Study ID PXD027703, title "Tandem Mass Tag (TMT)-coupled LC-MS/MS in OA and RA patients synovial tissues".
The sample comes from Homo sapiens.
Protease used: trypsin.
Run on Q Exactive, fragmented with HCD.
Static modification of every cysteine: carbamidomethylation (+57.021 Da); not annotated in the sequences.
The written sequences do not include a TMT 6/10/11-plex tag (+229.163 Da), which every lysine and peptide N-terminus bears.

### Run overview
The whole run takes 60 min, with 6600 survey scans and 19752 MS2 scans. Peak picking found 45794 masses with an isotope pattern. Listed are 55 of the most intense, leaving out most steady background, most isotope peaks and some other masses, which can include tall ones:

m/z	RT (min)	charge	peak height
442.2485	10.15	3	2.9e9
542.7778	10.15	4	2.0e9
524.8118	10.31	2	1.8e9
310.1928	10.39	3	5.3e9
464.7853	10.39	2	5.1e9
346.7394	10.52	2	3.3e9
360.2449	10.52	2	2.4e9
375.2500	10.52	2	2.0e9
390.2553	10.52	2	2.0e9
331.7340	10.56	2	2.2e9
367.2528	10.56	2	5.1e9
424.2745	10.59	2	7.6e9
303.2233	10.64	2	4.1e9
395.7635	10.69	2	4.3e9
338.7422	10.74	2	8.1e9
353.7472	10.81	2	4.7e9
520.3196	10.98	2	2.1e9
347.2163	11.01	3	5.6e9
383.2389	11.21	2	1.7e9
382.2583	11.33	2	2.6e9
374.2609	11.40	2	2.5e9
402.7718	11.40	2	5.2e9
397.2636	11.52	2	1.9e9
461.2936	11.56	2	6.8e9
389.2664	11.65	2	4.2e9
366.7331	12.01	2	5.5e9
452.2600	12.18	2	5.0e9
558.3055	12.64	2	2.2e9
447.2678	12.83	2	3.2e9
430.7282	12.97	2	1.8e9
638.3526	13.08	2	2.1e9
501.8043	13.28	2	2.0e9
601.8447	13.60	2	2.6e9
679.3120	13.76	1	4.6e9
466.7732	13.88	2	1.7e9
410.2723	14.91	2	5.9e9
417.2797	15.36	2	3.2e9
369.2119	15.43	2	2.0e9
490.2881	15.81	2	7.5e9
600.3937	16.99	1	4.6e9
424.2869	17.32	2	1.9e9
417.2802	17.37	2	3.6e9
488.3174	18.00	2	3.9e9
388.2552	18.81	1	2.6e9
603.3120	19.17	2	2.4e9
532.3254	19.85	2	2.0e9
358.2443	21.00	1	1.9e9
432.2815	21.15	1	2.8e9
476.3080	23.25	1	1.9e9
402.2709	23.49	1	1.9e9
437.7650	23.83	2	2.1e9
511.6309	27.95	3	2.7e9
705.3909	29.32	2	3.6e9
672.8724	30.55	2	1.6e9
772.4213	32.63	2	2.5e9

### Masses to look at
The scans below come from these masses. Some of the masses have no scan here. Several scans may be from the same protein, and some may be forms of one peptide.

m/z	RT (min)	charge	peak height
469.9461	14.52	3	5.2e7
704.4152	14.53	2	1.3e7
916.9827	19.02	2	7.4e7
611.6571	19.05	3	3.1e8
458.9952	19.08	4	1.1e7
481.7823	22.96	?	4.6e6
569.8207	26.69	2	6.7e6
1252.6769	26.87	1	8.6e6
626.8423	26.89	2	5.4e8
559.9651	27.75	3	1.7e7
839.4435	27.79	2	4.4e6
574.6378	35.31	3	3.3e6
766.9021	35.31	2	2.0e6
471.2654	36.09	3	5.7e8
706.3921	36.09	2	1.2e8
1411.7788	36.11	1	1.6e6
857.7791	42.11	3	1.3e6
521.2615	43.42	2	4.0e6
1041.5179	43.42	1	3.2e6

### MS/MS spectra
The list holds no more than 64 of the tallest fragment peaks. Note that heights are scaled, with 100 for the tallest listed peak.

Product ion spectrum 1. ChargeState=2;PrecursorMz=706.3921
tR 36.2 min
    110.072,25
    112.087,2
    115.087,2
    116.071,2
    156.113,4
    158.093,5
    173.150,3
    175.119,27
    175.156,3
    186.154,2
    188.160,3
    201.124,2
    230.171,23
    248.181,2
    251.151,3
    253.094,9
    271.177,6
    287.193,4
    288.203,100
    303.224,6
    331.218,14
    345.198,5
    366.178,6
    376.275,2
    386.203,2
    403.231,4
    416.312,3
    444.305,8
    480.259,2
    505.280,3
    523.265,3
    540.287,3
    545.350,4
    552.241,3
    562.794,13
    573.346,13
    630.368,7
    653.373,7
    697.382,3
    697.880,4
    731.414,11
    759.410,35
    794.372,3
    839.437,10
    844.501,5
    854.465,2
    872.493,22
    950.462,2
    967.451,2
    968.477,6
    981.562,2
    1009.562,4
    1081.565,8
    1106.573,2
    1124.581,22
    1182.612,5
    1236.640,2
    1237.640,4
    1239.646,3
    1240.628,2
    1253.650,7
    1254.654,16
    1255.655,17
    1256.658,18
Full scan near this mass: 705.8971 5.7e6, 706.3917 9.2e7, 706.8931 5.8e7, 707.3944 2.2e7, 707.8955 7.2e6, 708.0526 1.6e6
Matched peaks:
y1 +R 175.119
y2 +L 288.203
y3 +D 403.231
y4 +H 540.287
y5 +L 653.373
y7 +GE 839.437
y8 +E 968.477
y9 +L 1081.565
b1 +T 331.218
b2 +L 444.305
b3 +E 573.346
b4 +G 630.368
b5 +E 759.410
b6 +L 872.493
b7 +H 1009.562
b7 2+ 505.280
b8 +D 1124.581
b8 2+ 562.794
y1-NH3 158.093
y2-NH3 271.177
y3-NH3 386.203
y4-NH3 523.265
y8-H2O 950.462
b8-H2O 1106.573
a1 303.224
a2 416.312
a3 545.350
a5 731.414
a6 844.501
a7 981.562
parent-H2O 2+ 697.382
parent-NH3 2+ 697.880
int LH 251.151
int HD 253.094
int LHD 366.178
imm H 110.072
imm R-NH3 112.087
intact tag 230.171
What it could be:
1. TLEGELHDLR	99%
Source protein: Prelamin-A/C (LMNA, P02545)

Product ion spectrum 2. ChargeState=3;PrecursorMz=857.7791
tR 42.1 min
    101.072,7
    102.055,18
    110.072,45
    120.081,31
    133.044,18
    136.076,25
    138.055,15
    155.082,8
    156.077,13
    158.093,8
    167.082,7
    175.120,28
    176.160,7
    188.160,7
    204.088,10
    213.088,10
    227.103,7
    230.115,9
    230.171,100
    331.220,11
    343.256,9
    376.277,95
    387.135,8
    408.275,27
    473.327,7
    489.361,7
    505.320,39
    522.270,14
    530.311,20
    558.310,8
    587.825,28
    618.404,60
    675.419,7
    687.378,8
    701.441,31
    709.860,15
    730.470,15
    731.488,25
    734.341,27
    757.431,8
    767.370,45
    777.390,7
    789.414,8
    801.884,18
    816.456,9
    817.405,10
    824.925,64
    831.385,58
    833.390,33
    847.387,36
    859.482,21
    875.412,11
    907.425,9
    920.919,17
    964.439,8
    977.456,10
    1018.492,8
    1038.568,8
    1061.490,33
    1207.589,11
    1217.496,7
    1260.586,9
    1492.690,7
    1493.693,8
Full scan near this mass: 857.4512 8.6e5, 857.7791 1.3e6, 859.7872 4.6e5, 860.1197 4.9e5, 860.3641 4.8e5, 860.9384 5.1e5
Matched peaks:
y1 +K 376.277
y2 +E 505.320
y3 +L 618.404
y4 +I 731.488
b1 +L 343.256
b3 2+ +KD 408.275
b5 2+ +ED 530.311
b6 2+ +D 587.825
b8 2+ +ED 709.860
b9 2+ +D 767.370
b10 2+ +C 847.387
b11 2+ +F 920.919
b12 2+ +I 977.456
imm E 102.055
imm F 120.081
imm C(cam) 133.044
intact tag 230.171
What it could be:
1. LKDEDDEDDCFILEK	99%
Source protein: Structural maintenance of chromosomes flexible hinge domain-containing protein 1 (SMCHD1, A6NHR9)

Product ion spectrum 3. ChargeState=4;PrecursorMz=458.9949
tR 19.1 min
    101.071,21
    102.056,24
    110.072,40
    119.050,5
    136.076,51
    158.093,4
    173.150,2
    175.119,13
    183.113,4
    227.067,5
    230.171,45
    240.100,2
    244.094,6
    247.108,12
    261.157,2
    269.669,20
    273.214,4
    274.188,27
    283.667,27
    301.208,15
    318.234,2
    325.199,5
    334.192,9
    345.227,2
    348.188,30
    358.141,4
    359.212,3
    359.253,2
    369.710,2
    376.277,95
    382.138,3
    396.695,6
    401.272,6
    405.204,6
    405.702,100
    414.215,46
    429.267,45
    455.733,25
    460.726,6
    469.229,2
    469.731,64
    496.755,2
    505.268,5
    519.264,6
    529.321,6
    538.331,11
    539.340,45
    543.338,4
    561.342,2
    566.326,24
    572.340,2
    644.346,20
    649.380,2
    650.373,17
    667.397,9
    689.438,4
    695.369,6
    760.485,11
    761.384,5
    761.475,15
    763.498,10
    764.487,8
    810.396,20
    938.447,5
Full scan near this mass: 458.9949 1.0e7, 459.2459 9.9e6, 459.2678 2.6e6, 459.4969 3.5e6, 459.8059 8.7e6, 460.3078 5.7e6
Matched peaks:
y1 +K 376.277
y2 +Y 539.340
y3 +Q 667.397
b1 +A 301.208
b2 +Q 429.267
b3 +H 566.326
b3 2+ 283.667
b4 +E 695.369
b4 2+ 348.188
b5 +D 810.396
b5 2+ 405.702
b6 +Q 938.447
b6 2+ 469.731
b7 2+ +V 519.264
y1-NH3 359.253
y3-NH3 650.373
b5-H2O 2+ 396.695
b6-H2O 2+ 460.726
a1 273.214
a2 401.272
a3 538.331
int DQ 244.094
int HED 382.138
imm Q 101.071
imm E 102.056
imm H 110.072
imm Y 136.076
intact tag 230.171
What it could be:
1. AQHEDQVEQYK	99%
Source protein: Prelamin-A/C (LMNA, P02545)

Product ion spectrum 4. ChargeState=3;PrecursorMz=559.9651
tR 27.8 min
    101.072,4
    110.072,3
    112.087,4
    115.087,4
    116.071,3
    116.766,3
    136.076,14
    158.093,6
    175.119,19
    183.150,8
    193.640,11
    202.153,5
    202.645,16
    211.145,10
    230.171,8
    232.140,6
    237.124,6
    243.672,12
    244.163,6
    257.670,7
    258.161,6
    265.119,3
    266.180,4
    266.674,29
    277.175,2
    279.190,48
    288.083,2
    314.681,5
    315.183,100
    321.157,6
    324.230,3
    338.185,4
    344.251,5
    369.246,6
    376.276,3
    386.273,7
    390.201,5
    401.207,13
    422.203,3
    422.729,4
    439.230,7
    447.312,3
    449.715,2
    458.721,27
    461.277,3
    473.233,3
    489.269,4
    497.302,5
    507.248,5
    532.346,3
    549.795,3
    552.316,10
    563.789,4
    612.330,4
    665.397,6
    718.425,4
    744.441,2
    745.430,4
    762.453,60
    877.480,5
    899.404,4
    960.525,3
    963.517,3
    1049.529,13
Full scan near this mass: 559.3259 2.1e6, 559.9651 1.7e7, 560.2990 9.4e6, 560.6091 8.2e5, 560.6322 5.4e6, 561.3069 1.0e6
Matched peaks:
y1 +R 175.119
y2 +Y 338.185
y3 +T 439.230
y4 +L 552.316
y5 +L 665.397
y6 +P 762.453
y7 +D 877.480
y9 +GD 1049.529
b1 +R 386.273
b1 2+ 193.640
b2 2+ +Q 257.670
b3 2+ +N[Deamidated] 315.183
b5 2+ +GD 401.207
b6 2+ +D 458.721
b7 2+ +P 507.248
b8 2+ +L 563.789
y1-NH3 158.093
y2-NH3 321.157
y3-NH3 422.203
y6-H2O 744.441
y6-NH3 745.430
b2-NH3 497.302
b3-NH3 612.330
b6-NH3 899.404
b6-H2O 2+ 449.715
int PL-CO 183.150
int PL 211.145
int TY-CO 237.124
int TY 265.119
int N[Deamidated]GD 288.083
int PLL 324.230
imm Q 101.072
imm R-NH3 112.087
imm Y 136.076
intact tag 230.171
What it could be:
1. RQN[Deamidated]GDDPLLTYR	99%
Source protein: Prelamin-A/C (LMNA, P02545)

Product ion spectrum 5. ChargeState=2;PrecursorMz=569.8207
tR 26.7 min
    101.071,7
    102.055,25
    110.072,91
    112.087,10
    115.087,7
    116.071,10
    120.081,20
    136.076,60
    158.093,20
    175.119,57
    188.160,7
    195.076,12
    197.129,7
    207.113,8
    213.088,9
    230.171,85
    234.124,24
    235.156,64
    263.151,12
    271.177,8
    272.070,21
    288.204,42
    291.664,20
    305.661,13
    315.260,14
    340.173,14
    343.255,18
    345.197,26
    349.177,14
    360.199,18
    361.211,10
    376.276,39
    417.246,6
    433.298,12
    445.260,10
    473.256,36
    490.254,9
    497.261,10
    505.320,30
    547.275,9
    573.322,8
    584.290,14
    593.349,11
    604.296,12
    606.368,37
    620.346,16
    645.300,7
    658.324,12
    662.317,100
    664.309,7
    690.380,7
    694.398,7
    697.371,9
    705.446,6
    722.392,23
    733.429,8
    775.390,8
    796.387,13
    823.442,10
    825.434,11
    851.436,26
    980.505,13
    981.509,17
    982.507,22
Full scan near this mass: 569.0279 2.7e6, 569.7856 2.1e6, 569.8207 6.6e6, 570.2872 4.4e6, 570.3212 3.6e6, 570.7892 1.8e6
Matched peaks:
y1 +R 175.119
y2 +L 288.204
y3 +E 417.246
y6 +YSE 796.387
b1 +I 343.255
b3 +YS 593.349
b4 +E 722.392
b5 +E 851.436
y1-NH3 158.093
y2-NH3 271.177
a1 315.260
a4 694.398
a5 823.442
imm E 102.055
imm R-NH3 112.087
imm Y 136.076
intact tag 230.171
What it could be:
1. IYSEELR	95%
Source protein: Prelamin-A/C (LMNA, P02545)

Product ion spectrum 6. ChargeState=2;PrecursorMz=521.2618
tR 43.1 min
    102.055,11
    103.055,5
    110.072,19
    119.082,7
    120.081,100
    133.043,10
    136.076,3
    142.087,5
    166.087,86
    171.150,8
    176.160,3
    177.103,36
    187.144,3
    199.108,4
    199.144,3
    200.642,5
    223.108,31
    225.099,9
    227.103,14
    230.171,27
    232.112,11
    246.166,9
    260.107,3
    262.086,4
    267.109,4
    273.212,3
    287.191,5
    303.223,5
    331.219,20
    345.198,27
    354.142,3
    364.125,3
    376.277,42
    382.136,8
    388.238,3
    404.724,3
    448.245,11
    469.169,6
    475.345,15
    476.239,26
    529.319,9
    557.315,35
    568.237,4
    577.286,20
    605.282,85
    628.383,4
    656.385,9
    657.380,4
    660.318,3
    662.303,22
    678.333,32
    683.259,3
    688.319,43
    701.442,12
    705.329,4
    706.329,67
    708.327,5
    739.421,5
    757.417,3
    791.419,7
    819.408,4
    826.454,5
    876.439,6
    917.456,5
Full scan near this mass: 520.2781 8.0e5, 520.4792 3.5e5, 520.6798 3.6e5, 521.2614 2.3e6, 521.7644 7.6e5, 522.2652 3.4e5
Matched peaks:
y1 +F 166.087
y2 +G 223.108
b1 +D 345.198
b2 +M 476.239
b3 +E 605.282
b4 +T 706.329
b5 +I 819.408
b6 +G 876.439
b4-H2O 688.319
a2 448.245
a3 577.286
a4 678.333
a5 791.419
imm E 102.055
imm F 120.081
intact tag 230.171
What it could be:
1. DMETIGF	98%
Source protein: Calpain-1 catalytic subunit (CAPN1, P07384)

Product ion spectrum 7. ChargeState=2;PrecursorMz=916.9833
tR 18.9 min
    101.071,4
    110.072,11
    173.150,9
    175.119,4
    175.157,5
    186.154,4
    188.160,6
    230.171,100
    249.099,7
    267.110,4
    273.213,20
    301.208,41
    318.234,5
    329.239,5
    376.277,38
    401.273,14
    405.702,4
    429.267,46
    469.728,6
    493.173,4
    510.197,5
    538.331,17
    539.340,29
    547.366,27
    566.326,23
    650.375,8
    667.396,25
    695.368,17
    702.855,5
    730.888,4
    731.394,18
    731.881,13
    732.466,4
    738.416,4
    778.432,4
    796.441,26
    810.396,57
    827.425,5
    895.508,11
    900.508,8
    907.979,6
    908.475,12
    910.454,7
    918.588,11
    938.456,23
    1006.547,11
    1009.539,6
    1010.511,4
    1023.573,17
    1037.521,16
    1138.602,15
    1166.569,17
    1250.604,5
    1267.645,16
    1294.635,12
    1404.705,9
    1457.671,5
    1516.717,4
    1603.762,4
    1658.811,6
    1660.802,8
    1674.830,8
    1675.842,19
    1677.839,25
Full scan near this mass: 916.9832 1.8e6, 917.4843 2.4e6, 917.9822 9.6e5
The same neutral mass as scan 3, in a different charge state and at about the same time. Recurring here: scan 3's b4, b5, b5 2+, b6, b6 2+, y1, y2 and y3.
Matched peaks:
y1 +K 376.277
y2 +Y 539.340
y3 +Q 667.396
y4 +E 796.441
y5 +V 895.508
y6 +Q 1023.573
y7 +D 1138.602
y8 +E 1267.645
y9 +H 1404.705
y9 2+ 702.855
b1 +A 301.208
b2 +Q 429.267
b3 +H 566.326
b4 +E 695.368
b5 +D 810.396
b5 2+ 405.702
b6 +Q 938.456
b6 2+ 469.728
b7 +V 1037.521
b8 +E 1166.569
b9 +Q 1294.635
b10 +Y 1457.671
y3-NH3 650.375
y4-H2O 778.432
y6-NH3 1006.547
y8-NH3 1250.604
a1 273.213
a2 401.273
a3 538.331
a6 910.454
parent-H2O 2+ 907.979
parent-NH3 2+ 908.475
int HE-H2O 249.099
int HE 267.110
int QHED 510.197
imm Q 101.071
imm H 110.072
intact tag 230.171
What it could be:
1. AQHEDQVEQYK	99%
Source protein: Prelamin-A/C (LMNA, P02545)

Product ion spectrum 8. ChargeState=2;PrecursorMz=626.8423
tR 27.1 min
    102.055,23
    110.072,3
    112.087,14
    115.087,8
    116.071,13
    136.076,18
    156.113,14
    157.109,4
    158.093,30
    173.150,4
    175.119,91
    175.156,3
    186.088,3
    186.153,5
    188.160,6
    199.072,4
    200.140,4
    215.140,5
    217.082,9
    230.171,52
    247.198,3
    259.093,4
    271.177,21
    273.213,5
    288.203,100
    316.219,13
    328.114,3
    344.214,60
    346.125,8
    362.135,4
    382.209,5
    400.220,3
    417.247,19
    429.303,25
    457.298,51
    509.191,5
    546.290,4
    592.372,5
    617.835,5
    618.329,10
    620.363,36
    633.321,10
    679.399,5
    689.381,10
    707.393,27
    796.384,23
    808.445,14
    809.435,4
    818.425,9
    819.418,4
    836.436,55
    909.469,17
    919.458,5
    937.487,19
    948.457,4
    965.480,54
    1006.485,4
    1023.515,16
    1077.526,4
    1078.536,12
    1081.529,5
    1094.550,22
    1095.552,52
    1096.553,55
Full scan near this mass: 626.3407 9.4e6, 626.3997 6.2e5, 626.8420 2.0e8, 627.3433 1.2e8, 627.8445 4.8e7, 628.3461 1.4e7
Compared with scan 5, the neutral mass is about 114.04 Da heavier. Recurring here: that scan's y1, y2, y3 and y6. Shifted by that mass: that scan's b1 to 457.298 (b2 here), b3 to 707.393 (b4 here), b4 to 836.436 (b5 here), b5 to 965.480 (b6 here).
Matched peaks:
y1 +R 175.119
y2 +L 288.203
y3 +E 417.247
y4 +E 546.290
y5 +S 633.321
y6 +Y 796.384
y7 +I 909.469
b1 +N 344.214
b2 +I 457.298
b3 +Y 620.363
b4 +S 707.393
b5 +E 836.436
b6 +E 965.480
y1-H2O 157.109
y1-NH3 158.093
y2-NH3 271.177
y3-NH3 400.220
b4-H2O 689.381
b5-H2O 818.425
b5-NH3 819.418
b6-NH3 948.457
a1 316.219
a2 429.303
a3 592.372
a4 679.399
a5 808.445
a6 937.487
parent-H2O 2+ 617.835
parent-NH3 2+ 618.329
int SE-H2O 199.072
int SE 217.082
int EE 259.093
int SEE-H2O 328.114
int SEE 346.125
int YSEE 509.191
imm E 102.055
imm R-NH3 112.087
imm Y 136.076
intact tag 230.171
What it could be:
1. NIYSEELR	99%
Source protein: Prelamin-A/C (LMNA, P02545)

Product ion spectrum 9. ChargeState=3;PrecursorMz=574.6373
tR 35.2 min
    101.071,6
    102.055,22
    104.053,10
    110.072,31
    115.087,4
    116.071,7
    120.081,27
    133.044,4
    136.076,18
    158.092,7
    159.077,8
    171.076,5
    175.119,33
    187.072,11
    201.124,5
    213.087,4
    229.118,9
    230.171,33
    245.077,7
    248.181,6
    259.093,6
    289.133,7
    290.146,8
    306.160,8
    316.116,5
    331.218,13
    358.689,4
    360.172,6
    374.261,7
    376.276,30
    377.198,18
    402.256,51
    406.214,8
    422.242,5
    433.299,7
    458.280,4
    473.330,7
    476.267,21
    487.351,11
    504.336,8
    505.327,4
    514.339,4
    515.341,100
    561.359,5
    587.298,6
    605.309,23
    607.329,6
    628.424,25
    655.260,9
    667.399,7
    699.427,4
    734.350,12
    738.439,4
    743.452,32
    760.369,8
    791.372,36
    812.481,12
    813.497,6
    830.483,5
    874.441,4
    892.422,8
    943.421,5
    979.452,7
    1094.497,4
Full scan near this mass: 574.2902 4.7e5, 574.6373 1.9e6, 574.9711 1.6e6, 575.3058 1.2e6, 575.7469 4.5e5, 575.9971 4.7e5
Matched peaks:
y1 +R 175.119
y2 +M 306.160
y3 +A 377.198
y4 +V 476.267
y5 +E 605.309
y6 +E 734.350
y7 +G 791.372
y8 +T 892.422
y9 +S 979.452
b1 +T 331.218
b2 +A 402.256
b3 +L 515.341
b4 +I 628.424
b5 +N[Deamidated] 743.452
b6 +S 830.483
y1-NH3 158.092
y2-NH3 289.133
y3-NH3 360.172
y5-H2O 587.298
b6-H2O 812.481
a2 374.261
a3 487.351
int TG 159.077
int GE 187.072
int IN[Deamidated]-CO 201.124
int IN[Deamidated] 229.118
int EE 259.093
int GEE 316.116
imm E 102.055
imm M 104.053
intact tag 230.171
What it could be:
1. TALIN[Deamidated]STGEEVAMR	99%
Source protein: Prelamin-A/C (LMNA, P02545)

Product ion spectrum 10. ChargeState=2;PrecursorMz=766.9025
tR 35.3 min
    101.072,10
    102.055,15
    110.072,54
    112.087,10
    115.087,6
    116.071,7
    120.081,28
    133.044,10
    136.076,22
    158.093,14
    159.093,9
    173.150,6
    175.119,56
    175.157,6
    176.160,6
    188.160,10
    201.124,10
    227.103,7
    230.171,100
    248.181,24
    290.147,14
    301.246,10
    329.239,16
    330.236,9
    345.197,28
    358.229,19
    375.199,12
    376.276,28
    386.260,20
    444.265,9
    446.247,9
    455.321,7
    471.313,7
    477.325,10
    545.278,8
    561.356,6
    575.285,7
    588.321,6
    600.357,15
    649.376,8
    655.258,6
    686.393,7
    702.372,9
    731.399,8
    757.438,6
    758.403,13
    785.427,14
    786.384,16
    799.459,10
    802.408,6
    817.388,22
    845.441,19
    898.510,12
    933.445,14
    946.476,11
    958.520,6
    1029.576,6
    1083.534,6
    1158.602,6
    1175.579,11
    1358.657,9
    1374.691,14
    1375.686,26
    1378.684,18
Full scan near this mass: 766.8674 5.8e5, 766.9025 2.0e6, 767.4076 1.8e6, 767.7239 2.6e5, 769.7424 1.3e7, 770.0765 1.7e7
Matched peaks:
y1 +R 175.119
y3 +AE 375.199
y5 +AE 575.285
y7 +NL 802.408
y8 +M 933.445
y10 +LE 1175.579
b1 +Q 358.229
b2 +L 471.313
b3 +E 600.357
b4 +M 731.399
b5 +N 845.441
b6 +L 958.520
b7 +A 1029.576
b8 +E 1158.602
y1-NH3 158.093
a1 330.236
imm Q 101.072
imm E 102.055
imm R-NH3 112.087
intact tag 230.171
What it could be:
1. QLEMNLAEAER	99%
Source protein: Golgin subfamily B member 1 (GOLGB1, Q14789)

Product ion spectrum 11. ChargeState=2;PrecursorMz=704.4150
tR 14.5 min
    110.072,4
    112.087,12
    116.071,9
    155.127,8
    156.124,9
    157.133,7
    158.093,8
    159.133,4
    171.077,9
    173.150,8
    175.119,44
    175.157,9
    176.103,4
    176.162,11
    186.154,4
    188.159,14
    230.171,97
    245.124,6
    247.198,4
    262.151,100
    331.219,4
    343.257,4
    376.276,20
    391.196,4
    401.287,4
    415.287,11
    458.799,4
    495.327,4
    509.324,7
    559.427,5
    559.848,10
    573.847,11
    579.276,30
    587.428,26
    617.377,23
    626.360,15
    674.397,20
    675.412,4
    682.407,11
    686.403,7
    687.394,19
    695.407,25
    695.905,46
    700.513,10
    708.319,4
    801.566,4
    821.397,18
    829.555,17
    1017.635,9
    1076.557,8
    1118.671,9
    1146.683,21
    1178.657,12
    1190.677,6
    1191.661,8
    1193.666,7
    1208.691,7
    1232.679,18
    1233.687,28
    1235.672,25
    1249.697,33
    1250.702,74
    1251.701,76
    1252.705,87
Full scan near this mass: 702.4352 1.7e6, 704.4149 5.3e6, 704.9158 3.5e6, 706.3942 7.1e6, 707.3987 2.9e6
Matched peaks:
y1 +R 175.119
y2 +S 262.151
y3 +E 391.196
y5 +ST 579.276
y6 +E 708.319
y7 +L 821.397
b1 +K 587.428
b2 +L 700.513
b3 +E 829.555
b4 2+ +S 458.799
b5 +T 1017.635
b5 2+ 509.324
b6 +E 1146.683
b6 2+ 573.847
y1-NH3 158.093
y2-NH3 245.124
a1 559.427
a3 801.566
parent-H2O 2+ 695.407
parent-NH3 2+ 695.905
imm R-NH3 112.087
intact tag 230.171
What it could be:
1. KLESTESR	99%
Source protein: Prelamin-A/C (LMNA, P02545)

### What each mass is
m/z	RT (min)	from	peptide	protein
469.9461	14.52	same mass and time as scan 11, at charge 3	KLESTESR	LMNA
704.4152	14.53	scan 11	KLESTESR	LMNA
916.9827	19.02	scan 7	AQHEDQVEQYK	LMNA
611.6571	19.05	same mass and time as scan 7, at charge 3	AQHEDQVEQYK	LMNA
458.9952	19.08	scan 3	AQHEDQVEQYK	LMNA
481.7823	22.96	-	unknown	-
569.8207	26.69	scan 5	IYSEELR	LMNA
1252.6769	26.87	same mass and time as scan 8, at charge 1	NIYSEELR	LMNA
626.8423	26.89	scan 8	NIYSEELR	LMNA
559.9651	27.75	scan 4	RQN[Deamidated]GDDPLLTYR	LMNA
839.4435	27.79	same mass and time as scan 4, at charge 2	RQN[Deamidated]GDDPLLTYR	LMNA
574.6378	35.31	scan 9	TALIN[Deamidated]STGEEVAMR	LMNA
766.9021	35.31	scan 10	QLEMNLAEAER	GOLGB1
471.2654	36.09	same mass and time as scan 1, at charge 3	TLEGELHDLR	LMNA
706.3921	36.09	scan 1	TLEGELHDLR	LMNA
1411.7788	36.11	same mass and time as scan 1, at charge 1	TLEGELHDLR	LMNA
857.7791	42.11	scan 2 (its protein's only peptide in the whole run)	LKDEDDEDDCFILEK	SMCHD1 (rests on one peptide)
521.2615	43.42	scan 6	DMETIGF	CAPN1
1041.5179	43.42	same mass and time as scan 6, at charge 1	DMETIGF	CAPN1

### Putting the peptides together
- Scans 1, 3, 4, 5, 7, 8, 9 and 11: 7 peptides of Prelamin-A/C (LMNA, P02545). These scans cover residues 157-166, 209-216, 250-260, 420-427, 471-482 and 528-541 of its 664 residues.